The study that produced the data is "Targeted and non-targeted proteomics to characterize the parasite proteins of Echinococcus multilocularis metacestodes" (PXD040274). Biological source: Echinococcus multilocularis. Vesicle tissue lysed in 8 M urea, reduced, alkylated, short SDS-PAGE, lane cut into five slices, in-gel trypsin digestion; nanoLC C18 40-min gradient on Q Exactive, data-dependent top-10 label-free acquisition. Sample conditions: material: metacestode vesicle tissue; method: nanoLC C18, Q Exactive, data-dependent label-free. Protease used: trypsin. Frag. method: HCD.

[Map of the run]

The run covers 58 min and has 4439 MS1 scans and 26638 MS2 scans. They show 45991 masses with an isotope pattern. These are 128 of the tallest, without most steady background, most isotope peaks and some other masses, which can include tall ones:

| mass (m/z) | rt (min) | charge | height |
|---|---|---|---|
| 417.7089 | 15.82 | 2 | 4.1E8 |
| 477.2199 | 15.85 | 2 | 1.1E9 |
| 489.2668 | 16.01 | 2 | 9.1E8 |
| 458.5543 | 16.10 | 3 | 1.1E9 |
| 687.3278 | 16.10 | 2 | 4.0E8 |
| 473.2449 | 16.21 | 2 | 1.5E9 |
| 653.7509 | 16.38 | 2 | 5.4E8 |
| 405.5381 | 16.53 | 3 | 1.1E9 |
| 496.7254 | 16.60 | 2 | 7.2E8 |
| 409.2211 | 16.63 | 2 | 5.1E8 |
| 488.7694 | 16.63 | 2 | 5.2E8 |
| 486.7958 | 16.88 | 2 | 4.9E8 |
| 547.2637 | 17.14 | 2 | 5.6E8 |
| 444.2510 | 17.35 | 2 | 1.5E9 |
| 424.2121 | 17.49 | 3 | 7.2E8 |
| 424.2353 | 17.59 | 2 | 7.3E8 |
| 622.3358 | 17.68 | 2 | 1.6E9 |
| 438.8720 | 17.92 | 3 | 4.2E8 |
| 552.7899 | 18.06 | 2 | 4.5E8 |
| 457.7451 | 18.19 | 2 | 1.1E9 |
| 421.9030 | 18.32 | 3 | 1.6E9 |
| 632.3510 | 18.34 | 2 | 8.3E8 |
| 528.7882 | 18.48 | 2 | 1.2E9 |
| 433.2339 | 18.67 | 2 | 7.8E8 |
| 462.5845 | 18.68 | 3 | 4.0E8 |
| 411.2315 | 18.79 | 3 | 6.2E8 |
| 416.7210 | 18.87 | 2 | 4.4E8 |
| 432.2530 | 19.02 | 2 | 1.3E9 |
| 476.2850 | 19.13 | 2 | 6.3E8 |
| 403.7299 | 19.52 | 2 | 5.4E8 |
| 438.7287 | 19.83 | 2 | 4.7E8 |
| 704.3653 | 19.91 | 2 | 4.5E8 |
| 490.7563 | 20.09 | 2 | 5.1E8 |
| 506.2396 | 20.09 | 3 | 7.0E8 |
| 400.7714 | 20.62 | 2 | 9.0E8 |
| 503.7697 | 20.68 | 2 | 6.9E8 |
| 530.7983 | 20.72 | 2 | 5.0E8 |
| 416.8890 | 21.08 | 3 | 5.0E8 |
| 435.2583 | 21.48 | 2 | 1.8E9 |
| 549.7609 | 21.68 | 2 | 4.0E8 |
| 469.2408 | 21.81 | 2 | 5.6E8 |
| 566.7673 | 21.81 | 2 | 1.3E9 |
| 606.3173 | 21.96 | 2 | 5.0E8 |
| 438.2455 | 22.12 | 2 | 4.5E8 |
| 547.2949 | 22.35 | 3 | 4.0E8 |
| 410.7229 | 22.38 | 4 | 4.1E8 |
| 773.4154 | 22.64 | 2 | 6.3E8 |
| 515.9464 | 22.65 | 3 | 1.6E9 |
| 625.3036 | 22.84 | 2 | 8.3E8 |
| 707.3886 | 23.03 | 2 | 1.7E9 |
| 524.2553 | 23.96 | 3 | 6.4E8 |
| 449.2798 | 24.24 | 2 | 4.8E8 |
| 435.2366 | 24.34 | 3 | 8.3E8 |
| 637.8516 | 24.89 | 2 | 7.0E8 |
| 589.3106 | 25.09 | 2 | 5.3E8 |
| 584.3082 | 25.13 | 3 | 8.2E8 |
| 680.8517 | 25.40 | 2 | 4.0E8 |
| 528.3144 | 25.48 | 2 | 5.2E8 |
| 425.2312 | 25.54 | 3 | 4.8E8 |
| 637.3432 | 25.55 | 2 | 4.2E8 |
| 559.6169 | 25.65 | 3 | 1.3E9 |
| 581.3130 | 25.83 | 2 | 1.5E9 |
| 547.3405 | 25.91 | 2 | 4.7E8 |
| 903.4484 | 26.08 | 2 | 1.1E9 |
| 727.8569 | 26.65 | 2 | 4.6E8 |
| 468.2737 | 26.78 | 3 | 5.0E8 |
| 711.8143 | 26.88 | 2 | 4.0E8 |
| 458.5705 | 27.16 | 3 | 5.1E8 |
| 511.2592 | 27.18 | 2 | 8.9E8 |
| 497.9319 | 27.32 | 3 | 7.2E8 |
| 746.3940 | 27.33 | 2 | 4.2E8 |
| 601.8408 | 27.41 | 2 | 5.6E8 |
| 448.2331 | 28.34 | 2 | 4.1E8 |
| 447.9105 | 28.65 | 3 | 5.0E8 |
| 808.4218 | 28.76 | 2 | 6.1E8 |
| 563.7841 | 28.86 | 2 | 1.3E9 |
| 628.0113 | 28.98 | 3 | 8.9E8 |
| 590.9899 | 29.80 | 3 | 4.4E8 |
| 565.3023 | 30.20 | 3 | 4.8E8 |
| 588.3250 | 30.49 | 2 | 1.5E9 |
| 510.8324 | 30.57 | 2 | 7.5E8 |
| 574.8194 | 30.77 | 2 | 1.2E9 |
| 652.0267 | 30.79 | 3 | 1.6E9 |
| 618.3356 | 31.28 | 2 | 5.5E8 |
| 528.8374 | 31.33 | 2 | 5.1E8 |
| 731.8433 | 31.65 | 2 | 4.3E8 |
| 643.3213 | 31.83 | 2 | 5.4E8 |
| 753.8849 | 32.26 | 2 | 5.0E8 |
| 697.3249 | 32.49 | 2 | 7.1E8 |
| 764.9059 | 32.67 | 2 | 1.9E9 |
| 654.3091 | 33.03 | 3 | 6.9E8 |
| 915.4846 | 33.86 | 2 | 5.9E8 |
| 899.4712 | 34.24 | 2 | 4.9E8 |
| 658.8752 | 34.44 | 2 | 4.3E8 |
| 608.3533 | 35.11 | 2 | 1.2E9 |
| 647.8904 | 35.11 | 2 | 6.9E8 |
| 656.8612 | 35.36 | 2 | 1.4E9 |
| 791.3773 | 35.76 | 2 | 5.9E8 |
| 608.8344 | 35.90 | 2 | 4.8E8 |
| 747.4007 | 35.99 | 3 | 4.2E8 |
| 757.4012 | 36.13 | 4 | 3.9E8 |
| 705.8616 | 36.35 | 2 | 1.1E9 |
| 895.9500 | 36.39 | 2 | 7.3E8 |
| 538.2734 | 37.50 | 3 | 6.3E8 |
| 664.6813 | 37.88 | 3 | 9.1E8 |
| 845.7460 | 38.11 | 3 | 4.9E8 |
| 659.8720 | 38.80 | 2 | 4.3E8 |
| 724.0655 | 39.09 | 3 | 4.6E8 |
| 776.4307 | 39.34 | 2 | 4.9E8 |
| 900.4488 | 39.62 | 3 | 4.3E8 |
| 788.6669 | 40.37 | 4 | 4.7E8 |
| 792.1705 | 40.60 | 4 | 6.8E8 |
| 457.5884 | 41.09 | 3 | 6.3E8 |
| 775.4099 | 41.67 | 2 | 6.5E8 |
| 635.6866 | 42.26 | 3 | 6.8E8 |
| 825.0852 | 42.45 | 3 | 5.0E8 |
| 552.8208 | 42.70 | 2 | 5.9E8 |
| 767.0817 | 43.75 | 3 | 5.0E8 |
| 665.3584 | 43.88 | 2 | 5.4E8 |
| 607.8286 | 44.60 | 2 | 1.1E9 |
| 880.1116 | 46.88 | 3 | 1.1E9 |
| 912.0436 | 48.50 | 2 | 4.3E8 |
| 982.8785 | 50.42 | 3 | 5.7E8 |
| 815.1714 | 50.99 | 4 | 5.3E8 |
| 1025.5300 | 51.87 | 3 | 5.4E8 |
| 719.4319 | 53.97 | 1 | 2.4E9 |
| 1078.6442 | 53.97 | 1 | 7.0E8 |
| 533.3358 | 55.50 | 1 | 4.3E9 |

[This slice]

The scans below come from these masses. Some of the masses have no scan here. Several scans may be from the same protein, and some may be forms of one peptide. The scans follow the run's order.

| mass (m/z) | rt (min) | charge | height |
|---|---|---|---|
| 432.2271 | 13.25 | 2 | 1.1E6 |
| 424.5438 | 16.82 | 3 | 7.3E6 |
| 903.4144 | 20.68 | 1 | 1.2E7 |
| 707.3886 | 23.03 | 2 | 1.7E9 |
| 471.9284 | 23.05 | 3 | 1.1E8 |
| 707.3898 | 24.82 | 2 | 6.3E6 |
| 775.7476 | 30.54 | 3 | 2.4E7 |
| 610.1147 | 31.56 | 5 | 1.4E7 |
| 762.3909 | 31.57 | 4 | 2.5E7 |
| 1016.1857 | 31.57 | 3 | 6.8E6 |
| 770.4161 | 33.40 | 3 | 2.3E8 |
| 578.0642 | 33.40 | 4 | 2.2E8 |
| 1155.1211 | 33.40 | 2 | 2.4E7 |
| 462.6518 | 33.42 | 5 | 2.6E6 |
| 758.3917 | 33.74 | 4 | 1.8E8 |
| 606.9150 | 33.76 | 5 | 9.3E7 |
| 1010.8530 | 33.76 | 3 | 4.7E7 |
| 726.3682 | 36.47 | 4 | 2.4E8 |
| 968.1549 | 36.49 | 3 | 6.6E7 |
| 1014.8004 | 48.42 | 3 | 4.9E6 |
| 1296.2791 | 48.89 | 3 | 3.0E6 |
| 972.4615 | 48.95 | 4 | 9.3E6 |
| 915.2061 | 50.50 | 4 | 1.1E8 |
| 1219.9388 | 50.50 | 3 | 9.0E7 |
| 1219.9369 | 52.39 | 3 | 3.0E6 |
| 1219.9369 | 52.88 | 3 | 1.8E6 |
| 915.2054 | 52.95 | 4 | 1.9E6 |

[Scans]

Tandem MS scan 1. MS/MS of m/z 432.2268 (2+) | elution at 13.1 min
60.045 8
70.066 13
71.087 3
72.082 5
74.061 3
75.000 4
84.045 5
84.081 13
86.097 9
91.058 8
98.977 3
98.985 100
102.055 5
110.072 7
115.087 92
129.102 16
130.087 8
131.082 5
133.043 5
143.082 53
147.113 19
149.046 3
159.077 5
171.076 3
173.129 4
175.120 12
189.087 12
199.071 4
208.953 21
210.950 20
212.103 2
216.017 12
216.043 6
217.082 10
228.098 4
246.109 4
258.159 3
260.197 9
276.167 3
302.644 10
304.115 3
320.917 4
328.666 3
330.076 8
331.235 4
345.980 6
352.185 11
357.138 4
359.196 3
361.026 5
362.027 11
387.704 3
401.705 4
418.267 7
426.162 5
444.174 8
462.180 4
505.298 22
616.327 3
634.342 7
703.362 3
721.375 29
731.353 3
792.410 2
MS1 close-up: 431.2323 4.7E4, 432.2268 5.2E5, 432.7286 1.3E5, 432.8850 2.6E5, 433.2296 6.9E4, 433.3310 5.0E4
Peak annotations: S immonium 60.045; E-H2O immonium 84.045; K-NH3 immonium 84.081; L/I immonium 86.097; E immonium 102.055; a2 115.087; y1-H2O 129.102; y1-NH3 130.087; int AS-CO 131.082; b2 143.082; y1 147.113; int AS 159.077; int SE-CO 189.087; int SE-H2O 199.071; b3-H2O 212.103; int SE 217.082; int SSA-H2O 228.098; int SSA 246.109; y2 260.197; int SES 304.115; y3 331.235; y7-H2O^2+ 352.185; int SSAL 359.196; y8-H2O^2+ 387.704; y4 418.267; y5 505.298; y6-H2O 616.327; y6 634.342; y7-H2O 703.362; y7 721.375; y8 792.410
Possible identities:
* AASESSALK (near certain, 99%)
Source protein: a variant or close relative of Glyceraldehyde-3-phosphate dehydrogenase (Q27652)

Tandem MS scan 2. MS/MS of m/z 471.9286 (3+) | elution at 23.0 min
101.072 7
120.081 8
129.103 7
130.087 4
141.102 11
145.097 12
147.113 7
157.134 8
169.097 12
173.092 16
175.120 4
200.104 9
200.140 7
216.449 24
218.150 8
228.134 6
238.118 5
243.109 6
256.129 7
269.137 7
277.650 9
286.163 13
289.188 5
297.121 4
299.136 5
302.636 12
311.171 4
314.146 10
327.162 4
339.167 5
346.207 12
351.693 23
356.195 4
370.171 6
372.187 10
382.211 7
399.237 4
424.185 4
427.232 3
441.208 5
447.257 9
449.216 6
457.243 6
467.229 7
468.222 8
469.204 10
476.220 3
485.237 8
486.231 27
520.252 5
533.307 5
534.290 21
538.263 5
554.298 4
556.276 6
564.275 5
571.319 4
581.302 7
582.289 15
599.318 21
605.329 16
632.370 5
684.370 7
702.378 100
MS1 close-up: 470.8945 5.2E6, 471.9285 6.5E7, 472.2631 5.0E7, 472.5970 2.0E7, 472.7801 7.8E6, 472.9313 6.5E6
Peak annotations: Q immonium 101.072; y1-H2O 129.103; y1-NH3 130.087; int PA-CO 141.102; y3^2+ 145.097; y1 147.113; int PA 169.097; b2 173.092; int AQ 200.104; y2-H2O 200.140; y2 218.150; int NI 228.134; int PAS-H2O 238.118; int QN 243.109; int PAS 256.129; y3 289.188; int AQN 314.146; y4 346.207; y8^2+ 351.693; int QNI 356.195; b4 372.187; int AQNI 427.232; y5 447.257; b5-H2O 468.222; b5-NH3 469.204; int PASTGA 485.237; b5 486.231; y6 534.290; a6 571.319; b6-H2O 581.302; b6-NH3 582.289; b6 599.318; y7 605.329; y8-H2O 684.370; y8 702.378
Possible identities:
* TAAQNIIPASTGAAK (near certain, 99%)
Source protein: a variant or close relative of Glyceraldehyde-3-phosphate dehydrogenase (Q27652)

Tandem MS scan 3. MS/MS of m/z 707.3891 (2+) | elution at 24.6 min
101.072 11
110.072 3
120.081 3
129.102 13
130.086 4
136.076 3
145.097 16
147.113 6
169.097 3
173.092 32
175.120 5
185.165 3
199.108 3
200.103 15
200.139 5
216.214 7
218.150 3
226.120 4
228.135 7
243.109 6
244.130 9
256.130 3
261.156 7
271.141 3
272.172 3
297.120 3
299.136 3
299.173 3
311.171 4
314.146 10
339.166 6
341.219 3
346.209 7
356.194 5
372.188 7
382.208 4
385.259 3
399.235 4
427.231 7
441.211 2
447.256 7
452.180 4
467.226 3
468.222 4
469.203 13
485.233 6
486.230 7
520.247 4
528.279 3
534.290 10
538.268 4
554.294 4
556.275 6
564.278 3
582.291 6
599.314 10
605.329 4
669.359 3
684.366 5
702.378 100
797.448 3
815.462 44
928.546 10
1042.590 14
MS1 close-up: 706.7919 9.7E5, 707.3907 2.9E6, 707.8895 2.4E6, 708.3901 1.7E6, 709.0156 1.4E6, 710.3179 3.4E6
The same neutral mass as scan 2, in a different charge state, but 2 min later. Shared peaks include scan 2's b6, y1, y2, y4, y5, y6, y7 and y8.
Peak annotations: Q immonium 101.072; y1-H2O 129.102; y1-NH3 130.086; a2 145.097; y1 147.113; int PA 169.097; b2 173.092; int AQ 200.103; y2-H2O 200.139; y2 218.150; b3-H2O 226.120; int NI 228.135; int QN 243.109; b3 244.130; int PAS 256.130; int AAQ 271.141; int AQN 314.146; int NII 341.219; y4 346.209; int QNI 356.194; b4 372.188; int AQNI 427.231; y5 447.256; b5-H2O 468.222; b5-NH3 469.203; int PASTGA 485.233; b5 486.230; y6 534.290; b6-NH3 582.291; b6 599.314; y7 605.329; y8-H2O 684.366; y8 702.378; y9-H2O 797.448; y9 815.462; y10 928.546; y11 1042.590
Possible identities:
* TAAQNIIPASTGAAK (near certain, 99%)
Source protein: a variant or close relative of Glyceraldehyde-3-phosphate dehydrogenase (Q27652)

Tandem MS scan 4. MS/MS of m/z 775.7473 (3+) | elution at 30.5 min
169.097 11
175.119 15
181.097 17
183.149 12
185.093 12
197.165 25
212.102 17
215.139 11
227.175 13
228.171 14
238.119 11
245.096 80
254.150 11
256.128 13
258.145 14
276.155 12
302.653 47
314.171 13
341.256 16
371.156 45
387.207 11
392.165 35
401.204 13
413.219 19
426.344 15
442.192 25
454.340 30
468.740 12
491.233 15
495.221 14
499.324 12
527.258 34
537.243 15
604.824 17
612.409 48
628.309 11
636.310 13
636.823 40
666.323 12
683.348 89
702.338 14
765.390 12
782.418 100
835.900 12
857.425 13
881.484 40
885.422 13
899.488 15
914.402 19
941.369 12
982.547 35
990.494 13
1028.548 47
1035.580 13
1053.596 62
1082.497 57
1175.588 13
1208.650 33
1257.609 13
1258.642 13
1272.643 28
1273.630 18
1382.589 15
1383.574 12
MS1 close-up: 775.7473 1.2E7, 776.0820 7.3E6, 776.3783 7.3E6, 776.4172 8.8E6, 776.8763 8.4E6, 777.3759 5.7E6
Peak annotations: int AP 169.097; int PS 185.093; int II 227.175; b2 228.171; int SAP-H2O 238.119; int PM[+15.9949] 245.096; int SAP 256.128; y2-H2O 258.145; y2 276.155; b3 341.256; int PSAD 371.156; int PM[+15.9949]F 392.165; y3 413.219; a4 426.344; int PSADA 442.192; b4 454.340; int PM[+15.9949]FV 491.233; y4 527.258; y11-CH4SO^2+ 604.824; b6 612.409; y11-NH3^2+ 628.309; y11^2+ 636.823; y6-NH3 666.323; y6 683.348; y7-NH3 765.390; y7 782.418; y16^2+ 857.425; y8 881.484; b10 982.547; y9 1028.548; b11-H2O 1035.580; b11 1053.596; y10 1175.588; y11-CH4SO 1208.650; y11 1272.643
Possible identities:
* KVIISAPSADAPM[+15.9949]FVVGVNHEK (near certain, 99%)
Source protein: a variant or close relative of Glyceraldehyde-3-phosphate dehydrogenase (Q27652)

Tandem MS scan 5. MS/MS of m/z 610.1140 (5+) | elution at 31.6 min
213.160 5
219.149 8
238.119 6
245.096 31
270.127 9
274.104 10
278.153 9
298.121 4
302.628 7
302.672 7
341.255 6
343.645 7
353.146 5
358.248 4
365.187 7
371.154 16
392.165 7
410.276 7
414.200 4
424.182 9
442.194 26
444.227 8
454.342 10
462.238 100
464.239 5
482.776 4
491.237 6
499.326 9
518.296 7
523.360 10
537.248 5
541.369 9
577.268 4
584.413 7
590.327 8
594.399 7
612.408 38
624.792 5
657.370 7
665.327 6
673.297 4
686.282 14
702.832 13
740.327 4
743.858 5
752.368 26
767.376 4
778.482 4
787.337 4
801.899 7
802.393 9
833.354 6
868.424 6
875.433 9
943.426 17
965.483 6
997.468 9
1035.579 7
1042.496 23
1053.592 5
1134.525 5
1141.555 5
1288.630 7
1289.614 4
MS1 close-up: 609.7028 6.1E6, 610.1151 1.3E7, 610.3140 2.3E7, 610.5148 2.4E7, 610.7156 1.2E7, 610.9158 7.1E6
Against scan 4, the neutral mass is about 721.31 Da heavier. Recurring here: that scan's b3, b4, b6 and b11. Shifted by that mass: that scan's y2 to 997.468 (y8 here), y3 to 1134.525 (y9 here).
Peak annotations: int VI 213.160; int PM[+15.9949] 245.096; int SAD 274.104; y2 278.153; b3 341.255; y3 365.187; int PSAD 371.154; int PM[+15.9949]F 392.165; int PSADA 442.194; y4-H2O 444.227; b4 454.342; y4 462.238; b10-H2O^2+ 482.776; b11-H2O^2+ 518.296; b5-H2O 523.360; b5 541.369; y5 577.268; a6 584.413; b6-H2O 594.399; b6 612.408; y10^2+ 624.792; y17^3+ 665.327; y12^2+ 702.832; y6 740.327; y13-NH3^2+ 743.858; y13^2+ 752.368; b8-H2O 778.482; y14^2+ 801.899; y14^2+ isotope 802.393; y7 868.424; y15^2+ 875.433; y8 997.468; b11-H2O 1035.579; b11 1053.592; y9 1134.525
Possible identities:
* KVIISAPSADAPM[+15.9949]FVVGVNHEKYDPSMK (near certain, 99%)
Source protein: a variant or close relative of Glyceraldehyde-3-phosphate dehydrogenase (Q27652)

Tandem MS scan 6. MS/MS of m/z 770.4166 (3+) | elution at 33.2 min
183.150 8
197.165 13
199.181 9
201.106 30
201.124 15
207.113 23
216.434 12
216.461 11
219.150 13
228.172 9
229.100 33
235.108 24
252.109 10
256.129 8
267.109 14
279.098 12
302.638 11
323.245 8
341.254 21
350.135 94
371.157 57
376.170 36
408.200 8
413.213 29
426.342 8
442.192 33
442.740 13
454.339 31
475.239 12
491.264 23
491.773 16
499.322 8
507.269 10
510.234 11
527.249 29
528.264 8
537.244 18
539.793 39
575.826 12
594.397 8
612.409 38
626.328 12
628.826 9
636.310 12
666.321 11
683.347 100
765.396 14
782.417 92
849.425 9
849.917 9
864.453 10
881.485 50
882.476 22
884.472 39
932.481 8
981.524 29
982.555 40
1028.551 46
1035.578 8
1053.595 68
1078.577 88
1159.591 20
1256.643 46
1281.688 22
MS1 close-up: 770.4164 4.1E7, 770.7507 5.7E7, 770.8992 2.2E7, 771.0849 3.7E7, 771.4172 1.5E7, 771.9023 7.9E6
Against scan 4, the neutral mass is about 15.99 Da lighter. Shared peaks include scan 4's b6, b10, b11, y3, y6, y7, y8 and y9. Shifted by that mass, divided by the ion's charge: that scan's y10 to 1159.591, y11 to 1256.643, y11^2+ to 628.826, y16^2+ to 849.425.
Peak annotations: int PM-CO 201.106; int IS 201.124; y3^2+ 207.113; b2 228.172; int PM 229.100; int NH 252.109; int SAP 256.129; int HE 267.109; b3-H2O 323.245; b3 341.254; int PSAD 371.157; int PMF 376.170; int GVNH 408.200; y3 413.213; a4 426.342; int PSADA 442.192; b4 454.339; int PMFV 475.239; y4-NH3 510.234; b12^2+ 575.826; b6-H2O 594.397; b6 612.409; y5 626.328; y11^2+ 628.826; y6-NH3 666.321; y6 683.347; y7-NH3 765.396; y7 782.417; y16^2+ 849.425; y8-NH3 864.453; y8 881.485; b10 982.555; y9 1028.551; b11-H2O 1035.578; b11 1053.595; y10 1159.591; y11 1256.643; b13 1281.688
Possible identities:
* KVIISAPSADAPMFVVGVNHEK (near certain, 99%)
Source protein: a variant or close relative of Glyceraldehyde-3-phosphate dehydrogenase (Q27652)

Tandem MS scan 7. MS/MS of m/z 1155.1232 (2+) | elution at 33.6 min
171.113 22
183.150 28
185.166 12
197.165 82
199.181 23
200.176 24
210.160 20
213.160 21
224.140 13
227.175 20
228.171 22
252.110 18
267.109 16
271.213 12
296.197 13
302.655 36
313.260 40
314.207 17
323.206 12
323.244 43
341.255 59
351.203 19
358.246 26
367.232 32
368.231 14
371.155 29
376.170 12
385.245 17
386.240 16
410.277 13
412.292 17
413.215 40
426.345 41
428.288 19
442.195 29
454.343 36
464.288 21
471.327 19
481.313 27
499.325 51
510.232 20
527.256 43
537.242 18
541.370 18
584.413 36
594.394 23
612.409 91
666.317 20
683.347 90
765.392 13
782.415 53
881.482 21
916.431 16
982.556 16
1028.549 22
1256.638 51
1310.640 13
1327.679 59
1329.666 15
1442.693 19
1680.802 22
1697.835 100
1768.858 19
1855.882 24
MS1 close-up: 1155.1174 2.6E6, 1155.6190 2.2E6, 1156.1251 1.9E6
Same neutral mass as scan 6, in a different charge state and at about the same time. Recurring here: that scan's b6, b10, y3, y6, y7, y8, y9 and y11.
Peak annotations: int VI-CO 185.166; int II-CO 199.181; a2 200.176; b2-H2O 210.160; int VI 213.160; int II 227.175; b2 228.171; int NH 252.110; int HE 267.109; int IIS-H2O 296.197; a3 313.260; int IIS 314.207; b3-H2O 323.244; b3 341.255; int PSAD 371.155; int PMF 376.170; int IISA 385.245; y3 413.215; a4 426.345; int PSADA 442.195; b4 454.343; y4-NH3 510.232; y4 527.256; b5 541.370; a6 584.413; b6-H2O 594.394; b6 612.409; y6-NH3 666.317; y6 683.347; y7-NH3 765.392; y7 782.415; y8 881.482; b10 982.556; y9 1028.549; y11 1256.638; y12-NH3 1310.640; y12 1327.679; y13 1442.693; y16-NH3 1680.802; y16 1697.835; y17 1768.858; y18 1855.882
Possible identities:
* KVIISAPSADAPMFVVGVNHEK (near certain, 99%)
Source protein: a variant or close relative of Glyceraldehyde-3-phosphate dehydrogenase (Q27652)

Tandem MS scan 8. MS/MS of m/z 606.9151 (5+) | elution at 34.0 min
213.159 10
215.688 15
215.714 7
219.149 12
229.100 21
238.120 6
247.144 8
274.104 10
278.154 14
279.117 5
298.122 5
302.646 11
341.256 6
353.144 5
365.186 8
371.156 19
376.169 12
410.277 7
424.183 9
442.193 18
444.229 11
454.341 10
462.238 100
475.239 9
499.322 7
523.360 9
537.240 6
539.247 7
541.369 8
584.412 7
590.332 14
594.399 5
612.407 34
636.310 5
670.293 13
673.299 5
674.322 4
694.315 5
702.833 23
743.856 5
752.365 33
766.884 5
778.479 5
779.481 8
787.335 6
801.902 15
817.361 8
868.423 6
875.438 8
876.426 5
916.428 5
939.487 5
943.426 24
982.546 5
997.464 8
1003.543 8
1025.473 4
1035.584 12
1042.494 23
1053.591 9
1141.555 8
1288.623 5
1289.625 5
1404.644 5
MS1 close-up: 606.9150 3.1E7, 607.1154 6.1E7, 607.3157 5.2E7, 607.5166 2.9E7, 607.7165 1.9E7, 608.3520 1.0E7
Against scan 5, the neutral mass is about 15.99 Da lighter. The peaks in common include that scan's y3, y4, y7, y8, y12^2+, y13^2+, y14^2+ and y15^2+.
Peak annotations: int VI 213.159; int FV-CO 219.149; int PM 229.100; int FV 247.144; int SAD 274.104; y2 278.154; int MF 279.117; b3 341.256; y3 365.186; int PSAD 371.156; int PMF 376.169; int PSADA 442.193; y4-H2O 444.229; b4 454.341; y4 462.238; int PMFV 475.239; b5-H2O 523.360; int PSADAP 539.247; b5 541.369; a6 584.412; b6-H2O 594.399; b6 612.407; y11^2+ 674.322; y12-NH3^2+ 694.315; y12^2+ 702.833; y13-NH3^2+ 743.856; y13^2+ 752.365; b8-H2O 778.479; y14^2+ 801.902; y7 868.423; y15^2+ 875.438; b10 982.546; y8 997.464; b11-H2O 1035.584; b11 1053.591; y12 1404.644
Possible identities:
* KVIISAPSADAPMFVVGVNHEKYDPSMK (near certain, 99%)
Source protein: a variant or close relative of Glyceraldehyde-3-phosphate dehydrogenase (Q27652)

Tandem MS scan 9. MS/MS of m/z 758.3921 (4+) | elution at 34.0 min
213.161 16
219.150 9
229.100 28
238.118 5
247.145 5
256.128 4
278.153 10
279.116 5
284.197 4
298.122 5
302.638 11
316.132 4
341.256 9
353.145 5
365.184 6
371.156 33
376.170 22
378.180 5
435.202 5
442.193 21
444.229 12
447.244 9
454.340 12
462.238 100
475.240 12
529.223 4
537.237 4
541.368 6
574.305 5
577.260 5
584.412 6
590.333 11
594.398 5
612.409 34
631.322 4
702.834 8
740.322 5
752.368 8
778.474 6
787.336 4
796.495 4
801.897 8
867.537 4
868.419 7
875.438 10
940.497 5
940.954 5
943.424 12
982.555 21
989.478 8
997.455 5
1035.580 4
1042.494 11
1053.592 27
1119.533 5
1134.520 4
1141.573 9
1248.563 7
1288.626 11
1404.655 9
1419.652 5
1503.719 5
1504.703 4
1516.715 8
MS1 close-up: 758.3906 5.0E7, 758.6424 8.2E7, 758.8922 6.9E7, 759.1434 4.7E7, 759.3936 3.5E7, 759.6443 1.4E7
Same neutral mass as scan 8, in a different charge state and at about the same time. The peaks in common include that scan's y4, y7, y8, y12, y12^2+, y13^2+, y14^2+ and y15^2+.
Peak annotations: int VI 213.161; int FV-CO 219.150; int PM 229.100; int SAP-H2O 238.118; int FV 247.145; int SAP 256.128; y2 278.153; int MF 279.116; int PSM-H2O 298.122; int PSM 316.132; b3 341.256; y3 365.184; int PSAD 371.156; int PMF 376.170; int PSADA 442.193; y4-H2O 444.229; b4 454.340; y4 462.238; b5 541.368; int PMFVV 574.305; y5 577.260; a6 584.412; b6-H2O 594.398; b6 612.409; int PMFVVG 631.322; y12^2+ 702.834; y6 740.322; y13^2+ 752.368; b8-H2O 778.474; b8 796.495; y14^2+ 801.897; b9 867.537; y7 868.419; y15^2+ 875.438; b19-NH3^2+ 940.497; y16^2+ 940.954; b10 982.555; y17^2+ 989.478; y8 997.455; b11-H2O 1035.580; b11 1053.592; y9 1134.520; y10 1248.563; y12 1404.655; y13 1503.719
Possible identities:
* KVIISAPSADAPMFVVGVNHEKYDPSMK (near certain, 99%)
Source protein: a variant or close relative of Glyceraldehyde-3-phosphate dehydrogenase (Q27652)

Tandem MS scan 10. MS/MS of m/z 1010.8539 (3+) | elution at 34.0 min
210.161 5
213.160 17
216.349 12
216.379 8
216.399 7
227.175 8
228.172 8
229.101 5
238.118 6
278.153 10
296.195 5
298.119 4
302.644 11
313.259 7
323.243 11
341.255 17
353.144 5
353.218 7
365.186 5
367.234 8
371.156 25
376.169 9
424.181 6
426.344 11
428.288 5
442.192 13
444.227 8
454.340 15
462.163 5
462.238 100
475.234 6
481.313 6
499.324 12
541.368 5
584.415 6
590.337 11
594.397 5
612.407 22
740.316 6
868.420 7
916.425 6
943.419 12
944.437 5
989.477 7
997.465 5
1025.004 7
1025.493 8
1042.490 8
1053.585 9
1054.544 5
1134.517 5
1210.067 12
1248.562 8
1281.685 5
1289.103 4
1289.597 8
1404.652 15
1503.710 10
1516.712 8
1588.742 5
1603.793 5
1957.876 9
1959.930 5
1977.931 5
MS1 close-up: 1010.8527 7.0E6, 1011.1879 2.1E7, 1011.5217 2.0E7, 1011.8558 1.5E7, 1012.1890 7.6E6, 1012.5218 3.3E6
Same neutral mass as scan 9, in a different charge state and at about the same time. The peaks in common include that scan's y6, y7, y8, y9, y10, y12, y13 and y17^2+.
Peak annotations: b2-H2O 210.161; int VI 213.160; int II 227.175; b2 228.172; int PM 229.101; y2 278.153; a3 313.259; b3-H2O 323.243; b3 341.255; y3 365.186; int PSAD 371.156; int PMF 376.169; a4 426.344; int PSADA 442.192; y4-H2O 444.227; b4 454.340; y4 462.238; int PMFV 475.234; b5 541.368; a6 584.415; b6-H2O 594.397; b6 612.407; y6 740.316; y7 868.420; y17^2+ 989.477; y8 997.465; y18^2+ 1025.004; b11 1053.585; y9 1134.517; y22^2+ 1210.067; y10 1248.562; b13 1281.685; y24^2+ 1289.103; y24^2+ isotope 1289.597; y12 1404.652; y13 1503.710; y17-H2O 1959.930; y17 1977.931
Possible identities:
* KVIISAPSADAPMFVVGVNHEKYDPSMK (near certain, 99%)
Source protein: a variant or close relative of Glyceraldehyde-3-phosphate dehydrogenase (Q27652)

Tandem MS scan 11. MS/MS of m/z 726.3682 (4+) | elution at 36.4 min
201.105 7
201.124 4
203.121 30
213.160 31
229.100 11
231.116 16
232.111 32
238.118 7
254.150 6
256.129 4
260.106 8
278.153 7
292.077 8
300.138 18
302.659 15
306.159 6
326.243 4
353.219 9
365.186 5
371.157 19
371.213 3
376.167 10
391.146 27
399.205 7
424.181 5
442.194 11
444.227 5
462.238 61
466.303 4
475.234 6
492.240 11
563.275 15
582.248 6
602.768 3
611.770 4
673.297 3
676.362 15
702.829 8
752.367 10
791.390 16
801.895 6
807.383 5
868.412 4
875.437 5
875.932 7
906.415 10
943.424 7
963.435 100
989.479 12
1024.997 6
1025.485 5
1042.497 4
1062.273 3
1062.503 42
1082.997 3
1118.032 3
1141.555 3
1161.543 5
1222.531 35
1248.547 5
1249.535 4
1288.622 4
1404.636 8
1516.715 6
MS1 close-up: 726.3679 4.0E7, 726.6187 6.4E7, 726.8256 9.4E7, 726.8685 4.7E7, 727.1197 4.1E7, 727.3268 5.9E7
Compared with scan 8, the neutral mass is about 128.10 Da lighter. Recurring here: scan 8's y3, y4, y7, y12, y12^2+, y13^2+, y14^2+ and y15^2+. Shifted by that mass: that scan's b3 to 213.160 (b2 here), b4 to 326.243 (b3 here).
Peak annotations: b2 213.160; int SAP-H2O 238.118; int SAP 256.129; y2 278.153; int APM 300.138; b3 326.243; y3 365.186; int PSAD 371.157; int PMF 376.167; int PSADA 442.194; y4-H2O 444.227; y4 462.238; b5-H2O 466.303; int PMFV 475.234; y12^2+ 702.829; y13^2+ 752.367; y14^2+ 801.895; y7 868.412; y15^2+ 875.437; y15^2+ isotope 875.932; y17^2+ 989.479; y18^2+ 1024.997; y20^2+ 1118.032; y21^2+ 1161.543; y10 1248.547; y12 1404.636
Possible identities:
* VIISAPSADAPMFVVGVNHEKYDPSMK (near certain, 99%)
Source protein: a variant or close relative of Glyceraldehyde-3-phosphate dehydrogenase (Q27652)
Another precursor seems to contribute: VMC[+57.0215]VGDDIAWMR (2+, m/z 726.83): b2 231.116; y2 306.159; b3 391.146; y3 492.240; y4 563.275; y5 676.362; y6 791.390; y7 906.415; y8 963.435; y9 1062.503; y10 1222.531

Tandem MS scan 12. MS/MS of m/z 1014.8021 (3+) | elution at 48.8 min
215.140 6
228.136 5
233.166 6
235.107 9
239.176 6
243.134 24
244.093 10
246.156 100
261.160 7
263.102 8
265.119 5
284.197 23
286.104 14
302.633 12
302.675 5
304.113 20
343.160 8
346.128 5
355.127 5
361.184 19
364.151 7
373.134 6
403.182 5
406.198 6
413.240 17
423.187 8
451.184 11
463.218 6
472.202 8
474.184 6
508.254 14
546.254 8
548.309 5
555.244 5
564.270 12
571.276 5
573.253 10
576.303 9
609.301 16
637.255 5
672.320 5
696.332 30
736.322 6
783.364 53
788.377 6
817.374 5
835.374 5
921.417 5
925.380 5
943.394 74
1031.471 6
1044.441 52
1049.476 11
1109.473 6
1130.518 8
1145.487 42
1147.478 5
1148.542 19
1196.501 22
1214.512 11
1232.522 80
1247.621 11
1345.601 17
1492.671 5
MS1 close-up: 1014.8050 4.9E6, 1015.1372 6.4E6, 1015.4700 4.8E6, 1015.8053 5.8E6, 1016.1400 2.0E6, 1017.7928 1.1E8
Peak annotations: int LE-CO 215.140; int QV 228.136; int FL-CO 233.166; int DF-CO 235.107; int LE 243.134; int DQ 244.093; y2 246.156; int FL 261.160; int DF 263.102; int YT 265.119; b3 284.197; int STD-H2O 286.104; int STD 304.113; int DQV 343.160; int TED 346.128; int EDQ-H2O 355.127; y3 361.184; int TDF 364.151; int EDQ 373.134; int VSTD 403.182; int LEY 406.198; b4 413.240; int SSTF 423.187; int STDF 451.184; int DFLS 463.218; y8^2+ 472.202; int TEDQ 474.184; y4 508.254; a5 548.309; y10^2+ 573.253; b5 576.303; y5 609.301; y6 696.332; y7 783.364; b7-H2O 788.377; b8 921.417; y8-H2O 925.380; y8 943.394; b9-H2O 1031.471; y9 1044.441; b9 1049.476; y10 1145.487; b10 1148.542; y11-H2O 1214.512; y11 1232.522; b11 1247.621; y12 1345.601; y13 1492.671
Possible identities:
* GILEYTEDQVVSTDFLSTTC[+57.0215]SSTFDAR (near certain, 99%)
Source protein: a variant or close relative of Glyceraldehyde-3-phosphate dehydrogenase (Q27652)

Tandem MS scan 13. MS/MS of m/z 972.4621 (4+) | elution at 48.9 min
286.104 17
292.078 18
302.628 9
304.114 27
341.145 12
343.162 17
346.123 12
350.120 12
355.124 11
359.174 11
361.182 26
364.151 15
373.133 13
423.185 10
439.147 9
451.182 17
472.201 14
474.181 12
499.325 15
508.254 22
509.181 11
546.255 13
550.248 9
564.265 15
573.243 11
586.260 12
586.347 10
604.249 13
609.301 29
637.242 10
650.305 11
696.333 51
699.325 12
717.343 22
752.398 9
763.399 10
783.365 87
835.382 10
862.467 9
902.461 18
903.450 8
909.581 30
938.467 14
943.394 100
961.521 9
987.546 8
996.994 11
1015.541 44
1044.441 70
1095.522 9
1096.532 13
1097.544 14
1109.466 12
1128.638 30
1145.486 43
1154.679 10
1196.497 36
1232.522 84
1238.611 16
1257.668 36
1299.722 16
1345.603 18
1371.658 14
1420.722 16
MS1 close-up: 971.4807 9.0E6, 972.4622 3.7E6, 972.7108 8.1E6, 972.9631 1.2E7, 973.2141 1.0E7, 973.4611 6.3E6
Relative to scan 12, the neutral mass is about 844.43 Da heavier. Recurring here: that scan's y7, y8, y8^2+, y9, y10, y10^2+, y11 and y12. Moved by the same mass: that scan's b3 to 1128.638 (b12 here), b4 to 1257.668 (b13 here), b5 to 1420.722 (b14 here).
Peak annotations: int SES-H2O 286.104; int SES 304.114; b4-H2O 341.145; int DQV 343.162; int TED 346.123; int EDQ-H2O 355.124; y3 361.182; int TDF 364.151; int EDQ 373.133; int SSTF 423.185; int STDF 451.182; y8^2+ 472.201; int TEDQ 474.181; y4 508.254; y10^2+ 573.243; b7 604.249; y5 609.301; y6 696.333; b8-H2O 699.325; b8 717.343; b15-H2O^2+ 752.398; y7 783.365; b10 902.461; y8 943.394; a11 987.546; b19^2+ 996.994; b11 1015.541; y9 1044.441; b12 1128.638; y10 1145.486; y11 1232.522; b13 1257.668; y12 1345.603; b26^2+ 1371.658; b14 1420.722
Possible identities:
* AASESSALKGILEYTEDQVVSTDFLSTTC[+57.0215]SSTFDAR (near certain, 99%)
Source protein: a variant or close relative of Glyceraldehyde-3-phosphate dehydrogenase (Q27652)

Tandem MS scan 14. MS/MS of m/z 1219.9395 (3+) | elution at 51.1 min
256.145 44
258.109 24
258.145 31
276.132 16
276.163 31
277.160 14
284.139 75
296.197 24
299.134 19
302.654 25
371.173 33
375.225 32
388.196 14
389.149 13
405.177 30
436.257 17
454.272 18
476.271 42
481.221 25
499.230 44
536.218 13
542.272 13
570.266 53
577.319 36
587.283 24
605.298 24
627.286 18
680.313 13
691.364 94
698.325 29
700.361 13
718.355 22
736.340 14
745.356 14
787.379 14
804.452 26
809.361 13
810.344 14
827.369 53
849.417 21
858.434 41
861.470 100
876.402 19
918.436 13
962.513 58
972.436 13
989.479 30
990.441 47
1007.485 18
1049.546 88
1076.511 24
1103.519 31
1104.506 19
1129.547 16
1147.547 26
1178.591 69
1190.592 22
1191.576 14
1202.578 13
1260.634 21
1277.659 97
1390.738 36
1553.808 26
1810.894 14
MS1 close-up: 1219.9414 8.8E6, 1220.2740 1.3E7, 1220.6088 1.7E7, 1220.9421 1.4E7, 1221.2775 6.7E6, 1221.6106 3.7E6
Peak annotations: int PW-CO 256.145; int QE 258.109; y2-H2O 258.145; int FQ 276.132; int PW 284.139; b3-H2O 296.197; int PWS 371.173; y3 375.225; int QEM 389.149; int FQE 405.177; y4 476.271; int PWSQ 499.230; int FQEM 536.218; int PWSQA 570.266; y5 577.319; int PWSQAG 627.286; y6 691.364; b6-H2O 700.361; y7 804.452; b7 849.417; y8 861.470; b8-H2O 918.436; y9 962.513; b9-H2O 989.479; b9 1007.485; y10 1049.546; b10-H2O 1076.511; b11-H2O 1147.547; y11 1178.591; y22^2+ 1190.592; b12-H2O 1260.634; y12 1277.659; y13 1390.738; y14 1553.808; y17 1810.894
Possible identities:
* ITVFQEMSASAIPWSQAGAEYIVESTGINTTVEK (very likely, 90%)
Source protein: a variant or close relative of Glyceraldehyde-3-phosphate dehydrogenase (Q27652)

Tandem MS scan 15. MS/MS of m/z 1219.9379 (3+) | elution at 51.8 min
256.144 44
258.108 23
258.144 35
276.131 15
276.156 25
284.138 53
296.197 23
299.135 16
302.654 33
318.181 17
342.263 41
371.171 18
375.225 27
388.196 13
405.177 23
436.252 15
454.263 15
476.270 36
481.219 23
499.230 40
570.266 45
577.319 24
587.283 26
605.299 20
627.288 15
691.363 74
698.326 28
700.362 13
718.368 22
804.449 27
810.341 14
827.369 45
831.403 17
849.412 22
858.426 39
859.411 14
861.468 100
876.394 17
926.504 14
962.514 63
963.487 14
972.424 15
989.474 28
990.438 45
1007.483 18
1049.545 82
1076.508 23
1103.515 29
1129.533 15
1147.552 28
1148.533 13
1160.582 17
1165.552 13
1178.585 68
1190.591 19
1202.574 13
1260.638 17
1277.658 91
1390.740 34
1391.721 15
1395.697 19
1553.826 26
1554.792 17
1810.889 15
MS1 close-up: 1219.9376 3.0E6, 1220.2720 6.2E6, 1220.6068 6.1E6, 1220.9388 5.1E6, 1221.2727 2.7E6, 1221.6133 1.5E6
The same precursor as scan 14. Shared peaks include that scan's y9, y10, y11, y12, y13, y14, y17 and y22^2+.
Peak annotations: int PW-CO 256.144; int QE 258.108; y2-H2O 258.144; y2 276.156; int PW 284.138; b3-H2O 296.197; int PWS 371.171; y3 375.225; int FQE 405.177; y4 476.270; int PWSQ 499.230; int PWSQA 570.266; y5 577.319; int PWSQAG 627.288; y6 691.363; b6-H2O 700.362; b6 718.368; y7 804.449; b7-H2O 831.403; b7 849.412; y8 861.468; y9 962.514; b9-H2O 989.474; b9 1007.483; y10 1049.545; b10-H2O 1076.508; b11-H2O 1147.552; b11-NH3 1148.533; y11-H2O 1160.582; b11 1165.552; y11 1178.585; y22^2+ 1190.591; b12-H2O 1260.638; y12 1277.658; y13 1390.740; y14 1553.826; y17 1810.889
Possible identities:
* ITVFQEMSASAIPWSQAGAEYIVESTGINTTVEK (near certain, 99%)
Source protein: a variant or close relative of Glyceraldehyde-3-phosphate dehydrogenase (Q27652)

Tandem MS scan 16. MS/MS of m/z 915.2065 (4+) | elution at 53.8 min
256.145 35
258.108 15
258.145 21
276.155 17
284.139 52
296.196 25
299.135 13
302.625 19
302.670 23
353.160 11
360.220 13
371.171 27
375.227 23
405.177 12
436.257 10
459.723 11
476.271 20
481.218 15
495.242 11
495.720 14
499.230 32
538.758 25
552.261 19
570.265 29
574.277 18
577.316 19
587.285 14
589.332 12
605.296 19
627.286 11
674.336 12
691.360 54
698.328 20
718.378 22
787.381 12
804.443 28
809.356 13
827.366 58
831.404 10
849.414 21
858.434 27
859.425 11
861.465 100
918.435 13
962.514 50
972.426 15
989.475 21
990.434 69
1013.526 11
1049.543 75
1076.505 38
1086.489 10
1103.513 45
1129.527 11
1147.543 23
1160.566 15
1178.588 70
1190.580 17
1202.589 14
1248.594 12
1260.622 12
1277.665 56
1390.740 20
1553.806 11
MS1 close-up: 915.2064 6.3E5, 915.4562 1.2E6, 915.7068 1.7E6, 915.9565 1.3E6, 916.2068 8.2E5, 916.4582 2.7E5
The same neutral mass as scan 14, at another charge, but 3 min later. Shared peaks include that scan's y8, y9, y10, y11, y12, y13, y14 and y22^2+.
Peak annotations: int PW-CO 256.145; int QE 258.108; y2-H2O 258.145; y2 276.155; int PW 284.139; b3-H2O 296.196; int PWS-H2O 353.160; int PWS 371.171; y3 375.227; int FQE 405.177; y4 476.271; int PWSQ 499.230; int PWSQA 570.265; y5 577.316; b5 589.332; int PWSQAG 627.286; y6-NH3 674.336; y6 691.360; b6 718.378; y7 804.443; b7-H2O 831.404; b7 849.414; y8 861.465; b8-H2O 918.435; y9 962.514; b9-H2O 989.475; y10 1049.543; b10-H2O 1076.505; b11-H2O 1147.543; y11-H2O 1160.566; y11 1178.588; y22^2+ 1190.580; b12-H2O 1260.622; y12 1277.665; y13 1390.740; y14 1553.806
Possible identities:
* ITVFQEMSASAIPWSQAGAEYIVESTGINTTVEK (near certain, 99%)
Source protein: a variant or close relative of Glyceraldehyde-3-phosphate dehydrogenase (Q27652)

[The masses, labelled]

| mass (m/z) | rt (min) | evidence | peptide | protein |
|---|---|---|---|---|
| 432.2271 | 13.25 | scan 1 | AASESSALK | a variant or close relative of Glyceraldehyde-3-phosphate dehydrogenase (Q27652) |
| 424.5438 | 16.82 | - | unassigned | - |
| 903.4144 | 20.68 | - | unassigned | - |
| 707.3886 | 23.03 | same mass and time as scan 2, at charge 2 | TAAQNIIPASTGAAK | a variant or close relative of Glyceraldehyde-3-phosphate dehydrogenase (Q27652) |
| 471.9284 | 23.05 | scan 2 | TAAQNIIPASTGAAK | a variant or close relative of Glyceraldehyde-3-phosphate dehydrogenase (Q27652) |
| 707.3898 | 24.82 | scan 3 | TAAQNIIPASTGAAK | a variant or close relative of Glyceraldehyde-3-phosphate dehydrogenase (Q27652) |
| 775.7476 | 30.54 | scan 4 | KVIISAPSADAPM[+15.9949]FVVGVNHEK | a variant or close relative of Glyceraldehyde-3-phosphate dehydrogenase (Q27652) |
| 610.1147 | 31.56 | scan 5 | KVIISAPSADAPM[+15.9949]FVVGVNHEKYDPSMK | a variant or close relative of Glyceraldehyde-3-phosphate dehydrogenase (Q27652) |
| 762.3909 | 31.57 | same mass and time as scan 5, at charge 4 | KVIISAPSADAPM[+15.9949]FVVGVNHEKYDPSMK | a variant or close relative of Glyceraldehyde-3-phosphate dehydrogenase (Q27652) |
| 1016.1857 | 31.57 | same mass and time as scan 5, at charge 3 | KVIISAPSADAPM[+15.9949]FVVGVNHEKYDPSMK | a variant or close relative of Glyceraldehyde-3-phosphate dehydrogenase (Q27652) |
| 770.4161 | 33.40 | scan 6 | KVIISAPSADAPMFVVGVNHEK | a variant or close relative of Glyceraldehyde-3-phosphate dehydrogenase (Q27652) |
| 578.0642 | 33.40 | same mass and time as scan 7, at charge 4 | KVIISAPSADAPMFVVGVNHEK | a variant or close relative of Glyceraldehyde-3-phosphate dehydrogenase (Q27652) |
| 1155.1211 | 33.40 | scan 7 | KVIISAPSADAPMFVVGVNHEK | a variant or close relative of Glyceraldehyde-3-phosphate dehydrogenase (Q27652) |
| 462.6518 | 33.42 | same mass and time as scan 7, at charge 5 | KVIISAPSADAPMFVVGVNHEK | a variant or close relative of Glyceraldehyde-3-phosphate dehydrogenase (Q27652) |
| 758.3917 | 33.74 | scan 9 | KVIISAPSADAPMFVVGVNHEKYDPSMK | a variant or close relative of Glyceraldehyde-3-phosphate dehydrogenase (Q27652) |
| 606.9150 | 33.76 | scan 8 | KVIISAPSADAPMFVVGVNHEKYDPSMK | a variant or close relative of Glyceraldehyde-3-phosphate dehydrogenase (Q27652) |
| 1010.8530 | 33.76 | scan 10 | KVIISAPSADAPMFVVGVNHEKYDPSMK | a variant or close relative of Glyceraldehyde-3-phosphate dehydrogenase (Q27652) |
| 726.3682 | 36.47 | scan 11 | VIISAPSADAPMFVVGVNHEKYDPSMK | a variant or close relative of Glyceraldehyde-3-phosphate dehydrogenase (Q27652) |
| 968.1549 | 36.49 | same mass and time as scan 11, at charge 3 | VIISAPSADAPMFVVGVNHEKYDPSMK | a variant or close relative of Glyceraldehyde-3-phosphate dehydrogenase (Q27652) |
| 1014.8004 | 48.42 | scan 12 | GILEYTEDQVVSTDFLSTTC[+57.0215]SSTFDAR | a variant or close relative of Glyceraldehyde-3-phosphate dehydrogenase (Q27652) |
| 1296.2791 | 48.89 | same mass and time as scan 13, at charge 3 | AASESSALKGILEYTEDQVVSTDFLSTTC[+57.0215]SSTFDAR | a variant or close relative of Glyceraldehyde-3-phosphate dehydrogenase (Q27652) |
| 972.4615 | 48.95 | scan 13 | AASESSALKGILEYTEDQVVSTDFLSTTC[+57.0215]SSTFDAR | a variant or close relative of Glyceraldehyde-3-phosphate dehydrogenase (Q27652) |
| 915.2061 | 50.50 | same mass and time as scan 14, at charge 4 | ITVFQEMSASAIPWSQAGAEYIVESTGINTTVEK | a variant or close relative of Glyceraldehyde-3-phosphate dehydrogenase (Q27652) |
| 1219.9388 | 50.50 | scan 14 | ITVFQEMSASAIPWSQAGAEYIVESTGINTTVEK | a variant or close relative of Glyceraldehyde-3-phosphate dehydrogenase (Q27652) |
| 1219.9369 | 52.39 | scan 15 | ITVFQEMSASAIPWSQAGAEYIVESTGINTTVEK | a variant or close relative of Glyceraldehyde-3-phosphate dehydrogenase (Q27652) |
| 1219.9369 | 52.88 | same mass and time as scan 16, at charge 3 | ITVFQEMSASAIPWSQAGAEYIVESTGINTTVEK | a variant or close relative of Glyceraldehyde-3-phosphate dehydrogenase (Q27652) |
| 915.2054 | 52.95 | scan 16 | ITVFQEMSASAIPWSQAGAEYIVESTGINTTVEK | a variant or close relative of Glyceraldehyde-3-phosphate dehydrogenase (Q27652) |

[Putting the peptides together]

- Scans 1, 2, 3, 4, 5, 6, 7, 8, 9, 10, 11, 12, 13, 14, 15 and 16: 8 peptides of Glyceraldehyde-3-phosphate dehydrogenase (Q27652) or of its close relatives.